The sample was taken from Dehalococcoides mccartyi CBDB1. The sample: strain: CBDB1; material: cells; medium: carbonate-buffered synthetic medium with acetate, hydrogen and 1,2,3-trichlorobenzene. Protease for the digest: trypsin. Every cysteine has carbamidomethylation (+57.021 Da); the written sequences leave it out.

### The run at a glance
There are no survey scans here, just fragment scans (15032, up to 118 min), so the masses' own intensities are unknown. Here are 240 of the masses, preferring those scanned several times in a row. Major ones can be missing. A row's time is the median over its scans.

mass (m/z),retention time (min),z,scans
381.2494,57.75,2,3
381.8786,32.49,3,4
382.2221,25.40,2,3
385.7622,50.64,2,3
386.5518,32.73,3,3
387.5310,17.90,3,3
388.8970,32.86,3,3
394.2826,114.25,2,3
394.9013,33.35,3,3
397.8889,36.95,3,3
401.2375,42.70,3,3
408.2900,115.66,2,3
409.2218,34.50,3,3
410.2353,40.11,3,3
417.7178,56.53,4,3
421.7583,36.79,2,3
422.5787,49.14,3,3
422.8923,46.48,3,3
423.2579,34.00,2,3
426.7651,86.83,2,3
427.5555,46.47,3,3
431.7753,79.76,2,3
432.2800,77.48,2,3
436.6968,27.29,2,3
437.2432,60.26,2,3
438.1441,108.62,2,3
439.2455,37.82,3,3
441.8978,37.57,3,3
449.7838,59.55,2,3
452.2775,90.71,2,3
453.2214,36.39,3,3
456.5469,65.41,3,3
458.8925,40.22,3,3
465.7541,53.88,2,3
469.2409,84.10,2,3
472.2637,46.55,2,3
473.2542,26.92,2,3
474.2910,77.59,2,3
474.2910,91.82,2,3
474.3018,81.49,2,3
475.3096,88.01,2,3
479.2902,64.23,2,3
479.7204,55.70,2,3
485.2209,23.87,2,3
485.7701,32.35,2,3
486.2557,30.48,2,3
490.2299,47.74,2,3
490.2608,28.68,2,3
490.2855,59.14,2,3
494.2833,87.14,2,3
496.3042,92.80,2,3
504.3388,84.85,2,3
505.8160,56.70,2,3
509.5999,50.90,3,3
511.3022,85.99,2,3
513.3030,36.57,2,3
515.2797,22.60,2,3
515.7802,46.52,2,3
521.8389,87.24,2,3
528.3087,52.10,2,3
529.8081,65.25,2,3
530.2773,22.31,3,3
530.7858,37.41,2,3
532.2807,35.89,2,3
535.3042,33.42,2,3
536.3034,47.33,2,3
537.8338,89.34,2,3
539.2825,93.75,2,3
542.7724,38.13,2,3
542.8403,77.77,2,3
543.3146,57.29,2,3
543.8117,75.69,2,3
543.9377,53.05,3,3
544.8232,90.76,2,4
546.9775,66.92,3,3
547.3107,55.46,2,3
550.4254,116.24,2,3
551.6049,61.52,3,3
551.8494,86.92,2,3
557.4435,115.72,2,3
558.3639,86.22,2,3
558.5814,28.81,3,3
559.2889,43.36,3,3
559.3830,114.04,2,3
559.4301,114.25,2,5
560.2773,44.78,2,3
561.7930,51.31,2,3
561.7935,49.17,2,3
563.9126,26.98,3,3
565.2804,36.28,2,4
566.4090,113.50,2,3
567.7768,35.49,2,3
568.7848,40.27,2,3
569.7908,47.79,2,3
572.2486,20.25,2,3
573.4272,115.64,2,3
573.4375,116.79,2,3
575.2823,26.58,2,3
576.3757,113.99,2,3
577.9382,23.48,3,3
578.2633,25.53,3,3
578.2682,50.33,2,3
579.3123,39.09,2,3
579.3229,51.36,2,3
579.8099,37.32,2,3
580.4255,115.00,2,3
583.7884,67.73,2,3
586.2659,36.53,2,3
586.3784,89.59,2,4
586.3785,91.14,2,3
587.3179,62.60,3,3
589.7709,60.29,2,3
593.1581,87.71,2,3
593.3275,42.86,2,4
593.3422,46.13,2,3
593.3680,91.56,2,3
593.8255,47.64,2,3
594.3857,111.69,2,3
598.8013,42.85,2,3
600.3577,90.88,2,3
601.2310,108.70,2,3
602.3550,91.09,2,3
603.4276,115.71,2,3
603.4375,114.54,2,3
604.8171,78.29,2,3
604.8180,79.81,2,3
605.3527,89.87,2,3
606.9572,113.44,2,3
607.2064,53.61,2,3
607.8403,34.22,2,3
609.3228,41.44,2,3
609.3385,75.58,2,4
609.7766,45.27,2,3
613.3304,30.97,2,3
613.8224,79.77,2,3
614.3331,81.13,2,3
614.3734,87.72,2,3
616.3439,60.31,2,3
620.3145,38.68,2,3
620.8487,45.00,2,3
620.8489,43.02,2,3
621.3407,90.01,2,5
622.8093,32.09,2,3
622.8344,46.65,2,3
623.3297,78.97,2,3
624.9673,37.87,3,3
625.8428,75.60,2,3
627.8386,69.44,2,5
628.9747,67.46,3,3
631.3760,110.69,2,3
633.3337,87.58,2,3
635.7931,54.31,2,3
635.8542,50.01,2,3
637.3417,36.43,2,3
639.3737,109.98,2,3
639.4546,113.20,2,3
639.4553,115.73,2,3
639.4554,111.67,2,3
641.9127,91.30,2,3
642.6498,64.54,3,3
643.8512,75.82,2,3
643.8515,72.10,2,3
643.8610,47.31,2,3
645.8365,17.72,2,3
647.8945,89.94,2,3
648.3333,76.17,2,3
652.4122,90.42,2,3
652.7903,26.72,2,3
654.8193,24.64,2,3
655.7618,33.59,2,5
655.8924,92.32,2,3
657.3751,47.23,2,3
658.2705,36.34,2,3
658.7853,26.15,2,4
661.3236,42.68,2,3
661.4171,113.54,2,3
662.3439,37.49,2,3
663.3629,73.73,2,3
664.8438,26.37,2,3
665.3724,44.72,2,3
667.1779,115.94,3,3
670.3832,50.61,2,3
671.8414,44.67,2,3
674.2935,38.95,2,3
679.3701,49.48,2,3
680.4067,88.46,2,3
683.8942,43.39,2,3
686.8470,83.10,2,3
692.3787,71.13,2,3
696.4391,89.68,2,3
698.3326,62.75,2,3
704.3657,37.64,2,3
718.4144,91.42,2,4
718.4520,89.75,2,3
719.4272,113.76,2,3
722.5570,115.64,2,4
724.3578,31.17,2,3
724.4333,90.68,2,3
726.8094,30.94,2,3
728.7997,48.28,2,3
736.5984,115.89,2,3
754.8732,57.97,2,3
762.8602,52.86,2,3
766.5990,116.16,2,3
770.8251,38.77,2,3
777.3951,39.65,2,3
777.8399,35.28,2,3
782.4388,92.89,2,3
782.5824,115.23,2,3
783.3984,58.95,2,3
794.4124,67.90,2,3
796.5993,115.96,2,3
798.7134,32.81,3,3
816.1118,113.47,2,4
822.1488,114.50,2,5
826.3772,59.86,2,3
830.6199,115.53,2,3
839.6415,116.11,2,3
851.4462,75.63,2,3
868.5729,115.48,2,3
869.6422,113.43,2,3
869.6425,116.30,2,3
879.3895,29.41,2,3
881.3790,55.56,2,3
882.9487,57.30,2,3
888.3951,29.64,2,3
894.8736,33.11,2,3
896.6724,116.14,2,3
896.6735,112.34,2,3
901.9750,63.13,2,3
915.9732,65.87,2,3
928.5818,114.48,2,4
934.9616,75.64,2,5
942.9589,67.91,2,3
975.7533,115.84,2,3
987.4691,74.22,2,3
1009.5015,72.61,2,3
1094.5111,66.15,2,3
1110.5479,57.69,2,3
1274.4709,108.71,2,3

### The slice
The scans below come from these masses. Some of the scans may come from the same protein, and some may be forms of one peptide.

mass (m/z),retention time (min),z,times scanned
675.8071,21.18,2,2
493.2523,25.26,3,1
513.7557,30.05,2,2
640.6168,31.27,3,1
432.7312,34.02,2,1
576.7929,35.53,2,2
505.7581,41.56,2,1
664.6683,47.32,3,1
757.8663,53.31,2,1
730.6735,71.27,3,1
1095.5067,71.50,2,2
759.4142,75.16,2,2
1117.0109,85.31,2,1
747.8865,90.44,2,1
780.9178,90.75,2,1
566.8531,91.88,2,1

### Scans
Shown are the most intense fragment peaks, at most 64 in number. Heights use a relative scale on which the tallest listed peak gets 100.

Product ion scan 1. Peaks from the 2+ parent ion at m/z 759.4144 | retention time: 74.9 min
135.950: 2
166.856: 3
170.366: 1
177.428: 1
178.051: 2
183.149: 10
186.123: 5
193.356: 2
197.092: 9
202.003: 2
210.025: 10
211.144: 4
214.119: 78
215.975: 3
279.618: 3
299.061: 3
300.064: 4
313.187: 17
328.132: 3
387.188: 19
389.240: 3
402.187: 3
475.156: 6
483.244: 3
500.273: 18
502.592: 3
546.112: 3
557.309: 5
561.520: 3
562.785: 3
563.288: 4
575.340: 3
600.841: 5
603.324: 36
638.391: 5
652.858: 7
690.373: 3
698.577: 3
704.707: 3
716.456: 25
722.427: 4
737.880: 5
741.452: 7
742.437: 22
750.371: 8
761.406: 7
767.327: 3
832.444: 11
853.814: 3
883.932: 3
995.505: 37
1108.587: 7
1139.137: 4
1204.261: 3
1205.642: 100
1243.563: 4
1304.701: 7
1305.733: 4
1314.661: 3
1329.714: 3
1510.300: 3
Explained peaks: y3 389.240, y5 575.340, y6 690.373, y7 761.406, y8 832.444, y9 995.505, y10 1108.587, y11 1205.642, y11++ 603.324, y12 1304.701, y12++ 652.858, b2 214.119, b3 313.187, b2-NH3 197.092, a2 186.123, internal-PI-CO 183.149, internal-PI 211.144
Shortlist:
* VNVPIYAADSVLEK - near certain, 99%

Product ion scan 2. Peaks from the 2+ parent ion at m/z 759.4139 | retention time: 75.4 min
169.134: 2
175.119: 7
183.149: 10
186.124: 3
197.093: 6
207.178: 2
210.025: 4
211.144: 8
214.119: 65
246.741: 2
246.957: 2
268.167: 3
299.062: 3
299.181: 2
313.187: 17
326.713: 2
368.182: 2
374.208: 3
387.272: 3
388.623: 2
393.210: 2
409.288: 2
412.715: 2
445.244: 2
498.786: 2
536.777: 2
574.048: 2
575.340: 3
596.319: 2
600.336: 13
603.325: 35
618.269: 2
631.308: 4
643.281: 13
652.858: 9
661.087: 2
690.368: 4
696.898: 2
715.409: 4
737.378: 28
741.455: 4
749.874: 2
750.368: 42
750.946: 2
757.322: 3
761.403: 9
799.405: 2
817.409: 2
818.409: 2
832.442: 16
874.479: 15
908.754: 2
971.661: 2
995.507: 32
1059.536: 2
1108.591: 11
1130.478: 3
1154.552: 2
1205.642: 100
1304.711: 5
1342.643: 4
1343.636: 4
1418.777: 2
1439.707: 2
Same precursor as scan 1. Recurring here: scan 1's y7, y8, y9, y10, y11, y11++, y12 and y12++.
Explained peaks: y5 575.340, y6 690.368, y7 761.403, y8 832.442, y9 995.507, y10 1108.591, y11 1205.642, y11++ 603.325, y12 1304.711, y12++ 652.858, b2 214.119, b3 313.187, b2-NH3 197.093, b4-NH3 393.210, a2 186.124, internal-PI-CO 183.149, internal-PI 211.144, internal-PIY 374.208, internal-PIYA 445.244, internal-PIYAAD 631.308
Shortlist:
* VNVPIYAADSVLEK - near certain, 99%

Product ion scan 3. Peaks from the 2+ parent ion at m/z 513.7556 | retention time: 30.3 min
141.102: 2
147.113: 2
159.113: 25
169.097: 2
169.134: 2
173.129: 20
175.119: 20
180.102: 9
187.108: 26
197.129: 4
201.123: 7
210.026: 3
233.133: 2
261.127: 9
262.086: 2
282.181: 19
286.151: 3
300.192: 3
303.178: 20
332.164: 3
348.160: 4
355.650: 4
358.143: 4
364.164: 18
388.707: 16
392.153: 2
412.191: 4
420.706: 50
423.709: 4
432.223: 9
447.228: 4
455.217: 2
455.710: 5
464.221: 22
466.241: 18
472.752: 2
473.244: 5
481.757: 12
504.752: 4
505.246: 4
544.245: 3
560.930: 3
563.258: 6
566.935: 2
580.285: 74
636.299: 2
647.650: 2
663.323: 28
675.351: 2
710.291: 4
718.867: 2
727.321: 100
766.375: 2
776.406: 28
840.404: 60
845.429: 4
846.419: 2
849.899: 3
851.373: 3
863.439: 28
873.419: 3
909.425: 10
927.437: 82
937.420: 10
Explained peaks: y1 175.119, y2 303.178, y3 466.241, y4 580.285, y5 727.321, y5++ 364.164, y6 840.404, y6++ 420.706, y7 927.437, y7++ 464.221, b2 187.108, b3 300.192, b4 447.228, y2-NH3 286.151, y4-NH3 563.258, y5-CH4SO 663.323, y5-NH3 710.291, y5-CH4SO++ 332.164, y5-NH3++ 355.650, y6-CH4SO 776.406, y6-CH4SO++ 388.707, y6-NH3++ 412.191, y7-CH4SO 863.439, y7-H2O 909.425, y7-CH4SO++ 432.223, y7-H2O++ 455.217, y7-NH3++ 455.710, b2-H2O 169.097, b3-H2O 282.181, b5-NH3 544.245, a2 159.113, precursor-CH4SO++ 481.757, precursor-H2O++ 504.752, precursor-NH3++ 505.246, internal-SL-CO 173.129, internal-SL 201.123, internal-LM[+15.9949]-CO 233.133, internal-LM[+15.9949] 261.127, internal-M[+15.9949]N 262.086, internal-SLM[+15.9949] 348.160
Shortlist:
* VSLM[+15.9949]NYQR - near certain, 99%

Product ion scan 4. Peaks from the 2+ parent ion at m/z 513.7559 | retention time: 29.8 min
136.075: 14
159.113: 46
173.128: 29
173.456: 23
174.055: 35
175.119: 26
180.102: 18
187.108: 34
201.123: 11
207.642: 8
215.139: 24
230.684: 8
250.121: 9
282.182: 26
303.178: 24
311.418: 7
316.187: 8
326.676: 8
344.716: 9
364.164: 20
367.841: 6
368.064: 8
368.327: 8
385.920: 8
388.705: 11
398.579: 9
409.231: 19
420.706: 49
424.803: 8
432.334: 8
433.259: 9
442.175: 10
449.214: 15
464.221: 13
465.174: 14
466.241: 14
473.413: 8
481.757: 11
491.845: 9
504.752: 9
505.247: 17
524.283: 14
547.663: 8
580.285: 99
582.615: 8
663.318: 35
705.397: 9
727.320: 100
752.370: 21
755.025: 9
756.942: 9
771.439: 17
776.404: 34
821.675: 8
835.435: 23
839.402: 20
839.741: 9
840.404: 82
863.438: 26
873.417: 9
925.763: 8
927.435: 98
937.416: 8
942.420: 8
Same precursor as scan 3. The peaks in common include that scan's y3, y4, y5, y5++, y6, y6++, y7 and y7++.
Explained peaks: y1 175.119, y2 303.178, y3 466.241, y4 580.285, y5 727.320, y5++ 364.164, y6 840.404, y6++ 420.706, y7 927.435, y7++ 464.221, b2 187.108, y3-NH3 449.214, y5-CH4SO 663.318, y6-CH4SO 776.404, y6-CH4SO++ 388.705, y7-CH4SO 863.438, b3-H2O 282.182, a2 159.113, precursor-CH4SO++ 481.757, precursor-H2O++ 504.752, precursor-NH3++ 505.247, internal-SL-CO 173.128, internal-SL 201.123, imm Y 136.075
Shortlist:
* VSLM[+15.9949]NYQR - near certain, 99%

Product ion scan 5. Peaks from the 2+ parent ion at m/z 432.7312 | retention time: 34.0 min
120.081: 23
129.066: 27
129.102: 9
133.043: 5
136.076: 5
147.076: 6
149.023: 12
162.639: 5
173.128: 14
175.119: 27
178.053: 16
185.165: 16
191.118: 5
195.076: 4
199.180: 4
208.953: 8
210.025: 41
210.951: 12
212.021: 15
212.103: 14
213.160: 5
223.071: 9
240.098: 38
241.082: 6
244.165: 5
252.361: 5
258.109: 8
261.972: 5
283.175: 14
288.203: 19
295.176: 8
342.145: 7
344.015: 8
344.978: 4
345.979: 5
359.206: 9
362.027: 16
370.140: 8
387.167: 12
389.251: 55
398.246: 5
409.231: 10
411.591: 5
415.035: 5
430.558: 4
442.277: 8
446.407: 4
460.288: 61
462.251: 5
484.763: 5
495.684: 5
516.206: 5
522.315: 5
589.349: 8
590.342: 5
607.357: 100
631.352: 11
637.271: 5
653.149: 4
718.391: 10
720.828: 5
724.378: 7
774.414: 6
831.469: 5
Explained peaks: y1 175.119, y2 288.203, y3 389.251, y4 460.288, y5 607.357, b2 258.109, y4-H2O 442.277, y5-H2O 589.349, y5-H2O++ 295.176, y6-NH3 718.391, y6-H2O++ 359.206, b2-H2O 240.098, b2-NH3 241.082, b3-H2O 387.167, imm F 120.081
Shortlist:
* EQFATLR - very likely, 95%

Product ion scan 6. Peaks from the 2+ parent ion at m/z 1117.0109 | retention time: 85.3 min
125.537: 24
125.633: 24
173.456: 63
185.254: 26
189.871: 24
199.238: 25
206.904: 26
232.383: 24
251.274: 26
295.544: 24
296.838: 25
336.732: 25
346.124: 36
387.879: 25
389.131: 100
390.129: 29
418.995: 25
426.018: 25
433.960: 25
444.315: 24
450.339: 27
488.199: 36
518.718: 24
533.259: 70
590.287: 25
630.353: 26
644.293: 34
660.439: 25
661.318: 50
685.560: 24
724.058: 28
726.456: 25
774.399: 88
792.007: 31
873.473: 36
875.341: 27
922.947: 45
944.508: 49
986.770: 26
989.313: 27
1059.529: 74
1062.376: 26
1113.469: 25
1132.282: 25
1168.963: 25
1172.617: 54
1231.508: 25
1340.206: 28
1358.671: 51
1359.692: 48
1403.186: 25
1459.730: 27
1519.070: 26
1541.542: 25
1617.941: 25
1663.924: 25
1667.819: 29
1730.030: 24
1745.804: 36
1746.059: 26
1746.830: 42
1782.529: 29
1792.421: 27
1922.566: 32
Explained peaks: y5 533.259, y6 661.318, y7 774.399, y8 873.473, y9 944.508, y10 1059.529, y11 1172.617, y13 1358.671, y14 1459.730, y17 1745.804, y18++ 922.947, b3 389.131, b4 488.199, b8 875.341, y6-NH3 644.293
Shortlist:
* [+43.0058]-SEEVGDNTGELDAVIQGEEAK - very likely, 85%

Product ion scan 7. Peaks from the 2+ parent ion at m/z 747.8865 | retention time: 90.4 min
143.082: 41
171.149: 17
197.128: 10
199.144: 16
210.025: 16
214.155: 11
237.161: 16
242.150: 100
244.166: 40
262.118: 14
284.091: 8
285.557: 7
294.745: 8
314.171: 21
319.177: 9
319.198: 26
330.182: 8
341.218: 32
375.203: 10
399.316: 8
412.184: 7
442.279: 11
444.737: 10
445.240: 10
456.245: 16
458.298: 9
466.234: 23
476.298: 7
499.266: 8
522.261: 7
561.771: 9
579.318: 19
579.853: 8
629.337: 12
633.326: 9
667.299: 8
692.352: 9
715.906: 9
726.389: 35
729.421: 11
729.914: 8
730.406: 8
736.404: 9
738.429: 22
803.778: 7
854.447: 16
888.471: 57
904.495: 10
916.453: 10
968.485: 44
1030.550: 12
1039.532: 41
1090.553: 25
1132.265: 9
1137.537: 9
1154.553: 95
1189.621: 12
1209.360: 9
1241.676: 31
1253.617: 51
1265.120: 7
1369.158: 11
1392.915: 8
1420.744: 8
Explained peaks: y3 319.198, y4 466.234, y5 579.318, y6 726.389, y7 854.447, y8 968.485, y9 1039.532, y10 1154.553, y11 1253.617, b1 143.082, b2 242.150, b3 341.218, b4 456.245, b8 916.453, y8-CH4SO 904.495, y10-CH4SO 1090.553, y11-CH4SO 1189.621, a2 214.155, internal-VV-CO 171.149, internal-VV 199.144, internal-VVD 314.171
Shortlist:
* [+43.0058]-VVVDANQFLM[+15.9949]ATK - very likely, 90%

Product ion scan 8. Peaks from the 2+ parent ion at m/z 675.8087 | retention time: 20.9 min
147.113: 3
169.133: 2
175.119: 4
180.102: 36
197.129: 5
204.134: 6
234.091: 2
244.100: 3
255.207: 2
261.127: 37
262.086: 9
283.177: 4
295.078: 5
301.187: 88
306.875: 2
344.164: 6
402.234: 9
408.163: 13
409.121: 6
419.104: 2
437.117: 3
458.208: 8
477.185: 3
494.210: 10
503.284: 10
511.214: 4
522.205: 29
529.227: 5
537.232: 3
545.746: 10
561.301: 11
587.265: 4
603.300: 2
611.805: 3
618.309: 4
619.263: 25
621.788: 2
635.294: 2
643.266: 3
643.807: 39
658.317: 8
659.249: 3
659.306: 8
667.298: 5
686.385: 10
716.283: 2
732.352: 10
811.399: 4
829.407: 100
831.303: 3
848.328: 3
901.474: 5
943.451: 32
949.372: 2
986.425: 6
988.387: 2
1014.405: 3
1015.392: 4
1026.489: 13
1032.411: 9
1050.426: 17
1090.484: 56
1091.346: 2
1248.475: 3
Explained peaks: y1 147.113, y2 204.134, y3 301.187, y4 402.234, y5 503.284, y6 618.309, y8 732.352, y9 829.407, y10 943.451, y11 1090.484, y11++ 545.746, b2 261.127, b3 408.163, b4 522.205, b5 619.263, b8 848.328, b9 949.372, b10 1050.426, y3-H2O 283.177, y9-H2O 811.399, y11-CH4SO 1026.489, y11-NH3++ 537.232, b2-CH4SO 197.129, b3-CH4SO 344.164, b4-CH4SO 458.208, b6-NH3 659.249, b8-NH3 831.303, b10-CH4SO 986.425, b10-H2O 1032.411, a4 494.210, precursor-CH4SO++ 643.807, precursor-NH3++ 667.298, internal-M[+15.9949]N-CO 234.091, internal-M[+15.9949]N 262.086, internal-M[+15.9949]M[+15.9949] 295.078, internal-M[+15.9949]M[+15.9949]N 409.121, internal-PGGDTT 529.227
Shortlist:
* LM[+15.9949]M[+15.9949]NPGGDTTPGK - near certain, 99%

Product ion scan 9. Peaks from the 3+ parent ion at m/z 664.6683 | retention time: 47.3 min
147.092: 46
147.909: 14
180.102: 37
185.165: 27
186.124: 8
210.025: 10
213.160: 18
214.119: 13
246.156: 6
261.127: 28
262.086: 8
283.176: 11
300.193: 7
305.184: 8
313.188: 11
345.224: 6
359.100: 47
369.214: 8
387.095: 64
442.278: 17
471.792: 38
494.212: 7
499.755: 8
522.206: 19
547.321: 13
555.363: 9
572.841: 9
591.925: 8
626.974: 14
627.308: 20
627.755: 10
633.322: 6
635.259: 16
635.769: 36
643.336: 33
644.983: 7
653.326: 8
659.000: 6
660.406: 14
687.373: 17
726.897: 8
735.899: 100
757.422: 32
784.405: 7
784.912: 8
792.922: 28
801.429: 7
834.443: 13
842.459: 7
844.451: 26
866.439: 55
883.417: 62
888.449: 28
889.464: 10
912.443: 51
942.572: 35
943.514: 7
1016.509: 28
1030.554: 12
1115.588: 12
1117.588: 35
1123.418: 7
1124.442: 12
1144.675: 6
Against scan 8, this peptide measures about 641.38 Da heavier. The peaks in common include that scan's b2 and b4. Shifted by that mass, divided by the ion's charge: that scan's y3 to 942.572 (y9 here), y5 to 1144.675 (y11 here), y11++ to 866.439 (y17++ here).
Explained peaks: y2 246.156, y5 547.321, y6 660.406, y9 942.572, y9++ 471.792, y11 1144.675, y11++ 572.841, y14++ 687.373, y15++ 735.899, y16++ 792.922, y17++ 866.439, y18+++ 626.974, b2 261.127, b4 522.206, y15-H2O++ 726.897, y16-NH3++ 784.405, y17-CH4SO++ 834.443, a4 494.212, precursor-CH4SO+++ 643.336, precursor-NH3+++ 659.000, internal-PGK 283.176, y18+++ isotope 627.308, y16-NH3++ isotope 784.912
Shortlist:
* LM[+15.9949]M[+15.9949]NPGGDTTPGKLTISAR - near certain, 99%

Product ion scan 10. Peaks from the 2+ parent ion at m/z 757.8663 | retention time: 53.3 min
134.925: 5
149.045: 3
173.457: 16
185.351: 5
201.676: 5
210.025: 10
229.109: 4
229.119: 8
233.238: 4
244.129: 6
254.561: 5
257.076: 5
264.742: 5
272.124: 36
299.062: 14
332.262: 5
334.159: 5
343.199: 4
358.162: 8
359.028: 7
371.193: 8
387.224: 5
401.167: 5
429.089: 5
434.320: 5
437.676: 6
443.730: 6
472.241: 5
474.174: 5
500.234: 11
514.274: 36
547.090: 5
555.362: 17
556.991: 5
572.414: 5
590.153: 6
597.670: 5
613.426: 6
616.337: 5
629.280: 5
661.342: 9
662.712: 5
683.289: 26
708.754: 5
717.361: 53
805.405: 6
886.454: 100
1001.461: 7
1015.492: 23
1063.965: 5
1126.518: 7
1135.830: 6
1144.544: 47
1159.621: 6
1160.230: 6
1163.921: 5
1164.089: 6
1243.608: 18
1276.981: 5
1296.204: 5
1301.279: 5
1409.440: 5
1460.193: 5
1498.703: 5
Explained peaks: y4 514.274, y5 661.342, y7 886.454, y7++ 443.730, y8 1015.492, y9 1144.544, y10 1243.608, b3 272.124, b4 371.193, b5 500.234, b6 629.280, b9 1001.461, a3 244.129, a4 343.199, a5 472.241, internal-VE 229.119, internal-VEE 358.162
Shortlist:
* DGVVEEPQFPQNR - near certain, 99%

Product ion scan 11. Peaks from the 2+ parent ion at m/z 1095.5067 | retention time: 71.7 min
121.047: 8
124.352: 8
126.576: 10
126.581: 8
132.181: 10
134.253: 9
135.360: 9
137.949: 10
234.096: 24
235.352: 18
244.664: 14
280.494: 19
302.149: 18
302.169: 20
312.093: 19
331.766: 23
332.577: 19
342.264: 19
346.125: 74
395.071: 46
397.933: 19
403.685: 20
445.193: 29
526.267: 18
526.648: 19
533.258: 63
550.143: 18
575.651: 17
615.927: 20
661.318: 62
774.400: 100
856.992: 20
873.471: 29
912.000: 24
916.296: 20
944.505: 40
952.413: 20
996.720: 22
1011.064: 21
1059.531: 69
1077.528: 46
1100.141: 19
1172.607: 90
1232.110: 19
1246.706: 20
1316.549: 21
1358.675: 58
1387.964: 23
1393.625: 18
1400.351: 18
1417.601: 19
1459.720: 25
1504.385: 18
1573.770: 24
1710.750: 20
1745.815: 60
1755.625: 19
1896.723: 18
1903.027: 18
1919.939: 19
Against scan 6, the neutral mass is about 43.01 Da lighter. The peaks in common include scan 6's y7, y8, y9, y10, y11, y13, y14 and y17. Moved by the same mass: scan 6's b3 to 346.125, b4 to 445.193.
Explained peaks: y5 533.258, y6 661.318, y7 774.400, y8 873.471, y9 944.505, y10 1059.531, y11 1172.607, y13 1358.675, y14 1459.720, y15 1573.770, y17 1745.815, b3 346.125, b4 445.193
Shortlist:
* SEEVGDNTGELDAVIQGEEAK - near certain, 99%

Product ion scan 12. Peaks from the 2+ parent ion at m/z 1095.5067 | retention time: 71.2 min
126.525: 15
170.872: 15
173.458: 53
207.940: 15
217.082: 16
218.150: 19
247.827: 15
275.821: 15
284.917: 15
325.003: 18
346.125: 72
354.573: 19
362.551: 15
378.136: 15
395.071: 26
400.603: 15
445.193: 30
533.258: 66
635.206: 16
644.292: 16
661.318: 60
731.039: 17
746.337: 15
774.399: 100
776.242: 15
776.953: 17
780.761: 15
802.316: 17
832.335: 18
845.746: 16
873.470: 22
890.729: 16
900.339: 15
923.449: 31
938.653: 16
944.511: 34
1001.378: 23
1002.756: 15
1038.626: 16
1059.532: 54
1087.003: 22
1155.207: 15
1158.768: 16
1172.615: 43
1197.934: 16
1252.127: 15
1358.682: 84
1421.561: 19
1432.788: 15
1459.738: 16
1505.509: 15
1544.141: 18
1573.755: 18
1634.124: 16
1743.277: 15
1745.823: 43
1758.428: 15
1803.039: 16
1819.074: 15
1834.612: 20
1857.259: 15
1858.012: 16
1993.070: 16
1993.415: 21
The same precursor as scan 11. The peaks in common include that scan's y7, y8, y9, y10, y11, y13, y14 and y17.
Explained peaks: y2 218.150, y5 533.258, y6 661.318, y7 774.399, y8 873.470, y9 944.511, y10 1059.532, y11 1172.615, y13 1358.682, y14 1459.738, y17 1745.823, b2 217.082, b3 346.125, b4 445.193, b8 832.335, y6-NH3 644.292, b10-NH3 1001.378, precursor-NH3++ 1087.003
Shortlist:
* SEEVGDNTGELDAVIQGEEAK - near certain, 99%

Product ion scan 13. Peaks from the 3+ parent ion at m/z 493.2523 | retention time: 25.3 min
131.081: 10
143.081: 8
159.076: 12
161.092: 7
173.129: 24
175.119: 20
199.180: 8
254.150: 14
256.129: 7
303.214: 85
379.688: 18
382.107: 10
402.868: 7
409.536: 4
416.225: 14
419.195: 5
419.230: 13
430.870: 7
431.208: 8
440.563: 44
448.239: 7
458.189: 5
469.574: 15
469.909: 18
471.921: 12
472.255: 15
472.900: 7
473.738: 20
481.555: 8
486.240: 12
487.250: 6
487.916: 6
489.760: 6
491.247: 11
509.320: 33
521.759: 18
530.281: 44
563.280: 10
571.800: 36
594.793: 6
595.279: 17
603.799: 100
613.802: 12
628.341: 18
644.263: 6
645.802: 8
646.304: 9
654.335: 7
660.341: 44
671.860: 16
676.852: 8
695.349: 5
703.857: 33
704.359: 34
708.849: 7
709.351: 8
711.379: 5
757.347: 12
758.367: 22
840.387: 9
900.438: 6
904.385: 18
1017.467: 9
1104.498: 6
Explained peaks: y1 175.119, y2 303.214, y6++ 416.225, y7++ 473.738, y8++ 530.281, y9++ 603.799, y9+++ 402.868, y10++ 660.341, y10+++ 440.563, y11++ 703.857, y11+++ 469.574, b2 159.076, b4 419.195, y9-CH4SO++ 571.800, y9-H2O++ 594.793, y9-NH3++ 595.279, y10-CH4SO++ 628.341, y11-CH4SO++ 671.860, y11-NH3++ 695.349, b3-H2O 254.150, a2 131.081, precursor-CH4SO+++ 471.921, precursor-H2O+++ 487.250, y11+++ isotope 469.909, precursor-CH4SO+++ isotope 472.255, y11++ isotope 704.359
Shortlist:
* ASIM[+15.9949]LDREQDKR - near certain, 99%

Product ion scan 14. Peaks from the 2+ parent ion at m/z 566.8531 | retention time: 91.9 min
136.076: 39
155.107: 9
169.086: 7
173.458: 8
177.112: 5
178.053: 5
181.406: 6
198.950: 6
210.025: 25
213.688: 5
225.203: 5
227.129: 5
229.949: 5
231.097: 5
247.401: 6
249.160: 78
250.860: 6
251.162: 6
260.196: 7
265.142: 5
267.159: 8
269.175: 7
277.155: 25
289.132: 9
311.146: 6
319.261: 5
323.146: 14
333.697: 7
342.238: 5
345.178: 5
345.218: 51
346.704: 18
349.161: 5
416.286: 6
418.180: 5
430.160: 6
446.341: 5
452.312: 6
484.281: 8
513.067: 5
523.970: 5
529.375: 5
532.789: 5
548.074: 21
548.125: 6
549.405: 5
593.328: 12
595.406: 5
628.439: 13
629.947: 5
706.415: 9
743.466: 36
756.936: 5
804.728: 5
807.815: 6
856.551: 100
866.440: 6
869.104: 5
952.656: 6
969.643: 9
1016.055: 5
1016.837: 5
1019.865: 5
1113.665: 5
Explained peaks: y2 260.196, y4 416.286, y5 529.375, y6 628.439, y7 743.466, y8 856.551, y9 969.643, b2 277.155, y3-NH3 342.238, a2 249.160, imm Y 136.076
Shortlist:
* YLLDVLGVLK - near certain, 99%

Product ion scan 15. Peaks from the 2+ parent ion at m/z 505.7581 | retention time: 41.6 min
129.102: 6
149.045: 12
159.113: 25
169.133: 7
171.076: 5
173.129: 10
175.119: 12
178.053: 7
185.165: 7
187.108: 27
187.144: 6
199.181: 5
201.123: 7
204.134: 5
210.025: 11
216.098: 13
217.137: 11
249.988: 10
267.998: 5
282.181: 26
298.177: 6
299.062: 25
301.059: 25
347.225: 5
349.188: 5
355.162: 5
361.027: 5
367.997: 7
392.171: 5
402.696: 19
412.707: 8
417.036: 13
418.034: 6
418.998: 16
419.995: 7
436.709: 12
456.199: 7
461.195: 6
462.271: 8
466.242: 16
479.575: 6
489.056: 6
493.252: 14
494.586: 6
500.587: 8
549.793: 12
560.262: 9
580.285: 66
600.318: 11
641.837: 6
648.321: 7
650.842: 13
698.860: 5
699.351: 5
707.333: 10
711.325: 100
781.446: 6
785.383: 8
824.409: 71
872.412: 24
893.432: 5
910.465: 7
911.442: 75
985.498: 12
Relative to scan 3, this peptide measures about 15.99 Da lighter. The peaks in common include scan 3's b2, y1, y3 and y4. Shifted by that mass, divided by the ion's charge: scan 3's y5 to 711.325, y6 to 824.409, y6++ to 412.707, y7 to 911.442.
Explained peaks: y1 175.119, y3 466.242, y4 580.285, y5 711.325, y6 824.409, y6++ 412.707, y7 911.442, b2 187.108, y7-H2O 893.432, b3-H2O 282.181, a2 159.113, internal-SL-CO 173.129, internal-SL 201.123
Shortlist:
* VSLMNYQR - near certain, 99%

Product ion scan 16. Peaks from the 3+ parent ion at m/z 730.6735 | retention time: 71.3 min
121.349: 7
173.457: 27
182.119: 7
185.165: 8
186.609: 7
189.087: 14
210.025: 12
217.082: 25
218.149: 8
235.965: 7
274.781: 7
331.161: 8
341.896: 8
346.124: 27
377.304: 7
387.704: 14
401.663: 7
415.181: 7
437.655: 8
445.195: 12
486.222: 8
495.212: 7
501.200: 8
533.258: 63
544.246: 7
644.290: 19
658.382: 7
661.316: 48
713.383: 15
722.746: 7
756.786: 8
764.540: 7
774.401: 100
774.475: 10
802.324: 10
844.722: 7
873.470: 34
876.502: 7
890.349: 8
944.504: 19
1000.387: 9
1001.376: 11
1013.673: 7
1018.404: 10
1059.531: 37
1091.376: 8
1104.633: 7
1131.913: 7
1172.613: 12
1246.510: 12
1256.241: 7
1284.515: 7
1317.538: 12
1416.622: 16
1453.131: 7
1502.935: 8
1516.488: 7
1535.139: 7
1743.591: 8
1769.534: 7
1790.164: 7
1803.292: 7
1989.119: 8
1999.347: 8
The same neutral mass as scan 11, at another charge and at about the same time. The peaks in common include that scan's b4, y5, y6, y7, y8, y9, y10 and y11.
Explained peaks: y2 218.149, y5 533.258, y6 661.316, y6++ 331.161, y7 774.401, y7++ 387.704, y8 873.470, y9 944.504, y10 1059.531, y11 1172.613, b2 217.082, b3 346.124, b4 445.195, b10 1018.404, b12 1246.510, b13 1317.538, b14 1416.622, y6-NH3 644.290, b10-H2O 1000.387, b10-NH3 1001.376, a2 189.087, internal-EEVG 415.181
Shortlist:
* SEEVGDNTGELDAVIQGEEAK - near certain, 99%

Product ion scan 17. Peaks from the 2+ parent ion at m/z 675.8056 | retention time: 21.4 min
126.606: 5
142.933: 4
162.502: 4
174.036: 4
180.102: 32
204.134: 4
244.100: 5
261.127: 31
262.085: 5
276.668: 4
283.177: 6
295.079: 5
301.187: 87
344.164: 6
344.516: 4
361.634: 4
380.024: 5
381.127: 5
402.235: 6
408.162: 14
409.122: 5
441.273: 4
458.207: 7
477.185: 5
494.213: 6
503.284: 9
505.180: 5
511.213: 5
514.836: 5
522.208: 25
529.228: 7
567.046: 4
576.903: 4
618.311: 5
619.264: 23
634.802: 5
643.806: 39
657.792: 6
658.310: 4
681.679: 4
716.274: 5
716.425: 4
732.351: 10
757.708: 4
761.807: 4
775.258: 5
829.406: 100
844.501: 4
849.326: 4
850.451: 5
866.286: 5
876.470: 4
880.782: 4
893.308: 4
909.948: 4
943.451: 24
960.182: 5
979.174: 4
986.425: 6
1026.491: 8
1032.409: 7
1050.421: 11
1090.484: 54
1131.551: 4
Same precursor as scan 8. Shared peaks include that scan's y3, y4, y5, y6, y8, y9, y10 and y11.
Explained peaks: y2 204.134, y3 301.187, y4 402.235, y5 503.284, y6 618.311, y8 732.351, y9 829.406, y10 943.451, y11 1090.484, b2 261.127, b3 408.162, b4 522.208, b5 619.264, b10 1050.421, y3-H2O 283.177, y7-NH3 658.310, y11-CH4SO 1026.491, b3-CH4SO 344.164, b4-CH4SO 458.207, b4-NH3 505.180, b7-NH3 716.274, b10-CH4SO 986.425, b10-H2O 1032.409, a4 494.213, precursor-CH4SO++ 643.806, internal-M[+15.9949]N 262.085, internal-M[+15.9949]M[+15.9949] 295.079, internal-M[+15.9949]M[+15.9949]N 409.122, internal-PGGDTT 529.228
Shortlist:
* LM[+15.9949]M[+15.9949]NPGGDTTPGK - near certain, 99%

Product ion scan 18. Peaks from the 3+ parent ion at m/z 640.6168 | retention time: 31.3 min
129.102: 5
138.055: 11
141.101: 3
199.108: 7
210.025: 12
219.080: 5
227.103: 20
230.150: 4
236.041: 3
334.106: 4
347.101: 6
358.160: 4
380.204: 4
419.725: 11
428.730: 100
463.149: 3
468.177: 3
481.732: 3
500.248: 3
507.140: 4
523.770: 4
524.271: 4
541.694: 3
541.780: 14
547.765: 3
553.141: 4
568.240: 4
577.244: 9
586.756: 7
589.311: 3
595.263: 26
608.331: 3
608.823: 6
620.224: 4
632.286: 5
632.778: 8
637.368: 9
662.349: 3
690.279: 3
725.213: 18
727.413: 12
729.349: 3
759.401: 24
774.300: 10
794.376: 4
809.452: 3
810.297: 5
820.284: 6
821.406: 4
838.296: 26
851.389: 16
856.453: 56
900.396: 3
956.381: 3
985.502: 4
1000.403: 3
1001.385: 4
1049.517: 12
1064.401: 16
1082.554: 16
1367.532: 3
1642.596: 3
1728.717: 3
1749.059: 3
Explained peaks: y7 662.349, y8 759.401, y8++ 380.204, y9 856.453, y9++ 428.730, y10 985.502, y11 1082.554, y11++ 541.780, y14++ 729.349, y16++ 851.389, b2 219.080, b3 334.106, b4 463.149, b6 725.213, b7 838.296, b9 1064.401, y1-H2O 129.102, y9-H2O++ 419.725, y12-H2O++ 589.311, b7-CH4SO 774.300, b7-H2O 820.284, a7 810.297, internal-PE-CO 199.108, internal-PE 227.103, internal-DEM[+15.9949]D 507.140
Shortlist:
* AM[+15.9949]DEM[+15.9949]DLPEPPSGGKGEK - near certain, 99%

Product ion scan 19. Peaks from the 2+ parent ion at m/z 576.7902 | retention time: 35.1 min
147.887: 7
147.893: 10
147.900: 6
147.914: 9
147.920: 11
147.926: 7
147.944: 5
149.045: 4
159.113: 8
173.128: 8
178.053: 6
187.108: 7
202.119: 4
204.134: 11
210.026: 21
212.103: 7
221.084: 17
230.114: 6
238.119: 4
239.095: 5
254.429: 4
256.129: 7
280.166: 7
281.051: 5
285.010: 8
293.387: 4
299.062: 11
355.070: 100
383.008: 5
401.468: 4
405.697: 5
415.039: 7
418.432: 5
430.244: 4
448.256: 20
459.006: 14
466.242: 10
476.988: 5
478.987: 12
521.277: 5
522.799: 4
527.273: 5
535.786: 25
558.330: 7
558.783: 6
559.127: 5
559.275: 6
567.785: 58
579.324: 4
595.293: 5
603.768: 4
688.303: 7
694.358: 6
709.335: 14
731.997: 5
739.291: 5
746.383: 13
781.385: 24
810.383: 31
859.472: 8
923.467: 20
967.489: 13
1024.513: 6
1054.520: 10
Explained peaks: y2 204.134, y4 448.256, y5 595.293, y6 709.335, y7 810.383, y7++ 405.697, y8 923.467, y9 1024.513, b2 230.114, y2-NH3 187.108, y4-H2O 430.244, y7-CH4SO 746.383, y8-CH4SO 859.472, b2-H2O 212.103, b6-NH3 688.303, a2 202.119, precursor-H2O++ 567.785
Shortlist:
* QTITNM[+15.9949]PFGK - near certain, 99%

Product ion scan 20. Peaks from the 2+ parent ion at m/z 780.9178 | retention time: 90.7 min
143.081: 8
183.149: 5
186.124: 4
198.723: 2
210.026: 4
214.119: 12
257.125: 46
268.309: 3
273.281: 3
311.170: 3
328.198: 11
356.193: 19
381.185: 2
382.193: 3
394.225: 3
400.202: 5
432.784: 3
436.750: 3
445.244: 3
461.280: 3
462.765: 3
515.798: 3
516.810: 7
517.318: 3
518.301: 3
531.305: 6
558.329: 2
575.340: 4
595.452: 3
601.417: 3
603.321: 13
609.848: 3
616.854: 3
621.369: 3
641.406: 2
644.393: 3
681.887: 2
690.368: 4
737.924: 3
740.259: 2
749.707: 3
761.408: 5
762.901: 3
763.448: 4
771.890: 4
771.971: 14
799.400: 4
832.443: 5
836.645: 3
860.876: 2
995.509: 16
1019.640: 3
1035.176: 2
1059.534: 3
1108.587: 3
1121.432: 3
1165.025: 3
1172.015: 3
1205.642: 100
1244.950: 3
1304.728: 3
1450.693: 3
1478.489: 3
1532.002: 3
Compared with scan 1, this peptide measures about 43.01 Da heavier. Recurring here: that scan's y5, y6, y7, y8, y9, y10, y11 and y11++. Moved by the same mass: that scan's b2 to 257.125, b3 to 356.193.
Explained peaks: y5 575.340, y6 690.368, y7 761.408, y8 832.443, y9 995.509, y10 1108.587, y11 1205.642, y11++ 603.321, b1 143.081, b2 257.125, b3 356.193, a3 328.198, internal-NV-CO 186.124, internal-NV 214.119, internal-NVP 311.170, internal-PIYA 445.244
Shortlist:
* [+43.0058]-VNVPIYAADSVLEK - very likely, 90%

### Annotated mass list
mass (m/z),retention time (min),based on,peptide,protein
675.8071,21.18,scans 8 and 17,LM[+15.9949]M[+15.9949]NPGGDTTPGK,dnaN
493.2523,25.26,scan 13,ASIM[+15.9949]LDREQDKR,cbdbA530
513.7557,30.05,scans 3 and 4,VSLM[+15.9949]NYQR,cbdbA530
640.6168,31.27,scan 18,AM[+15.9949]DEM[+15.9949]DLPEPPSGGKGEK,cbdbA530
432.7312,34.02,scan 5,EQFATLR,dxs
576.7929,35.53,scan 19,QTITNM[+15.9949]PFGK,dxs
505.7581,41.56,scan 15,VSLMNYQR,cbdbA530
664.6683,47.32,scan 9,LM[+15.9949]M[+15.9949]NPGGDTTPGKLTISAR,dnaN
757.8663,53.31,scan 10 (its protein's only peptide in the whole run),DGVVEEPQFPQNR,cbdbA493 (rests on one peptide)
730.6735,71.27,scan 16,SEEVGDNTGELDAVIQGEEAK,dnaN
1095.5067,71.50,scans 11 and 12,SEEVGDNTGELDAVIQGEEAK,dnaN
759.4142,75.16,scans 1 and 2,VNVPIYAADSVLEK,cbdbA530
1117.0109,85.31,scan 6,[+43.0058]-SEEVGDNTGELDAVIQGEEAK,dnaN
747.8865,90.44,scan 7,[+43.0058]-VVVDANQFLM[+15.9949]ATK,dnaN
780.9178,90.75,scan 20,[+43.0058]-VNVPIYAADSVLEK,cbdbA530
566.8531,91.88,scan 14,YLLDVLGVLK,dnaN

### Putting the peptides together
- Scans 1, 2, 3, 4, 13, 15, 18 and 20: 4 peptides of BFN domain-containing protein (cbdbA530, A0A916KM05). These scans cover residues 11-18 and 114-157 of its 189 residues.
- Scans 5 and 19: 2 peptides of 1-deoxy-D-xylulose-5-phosphate synthase (dxs, Q3ZXC2). These scans cover residues 101-107 and 222-231 of its 647 residues.
- Scans 6, 7, 8, 9, 11, 12, 14, 16 and 17: 5 peptides of Beta sliding clamp (dnaN, A0A916KMT6). These scans cover residues 260-272, 287-326 and 333-342 of its 378 residues.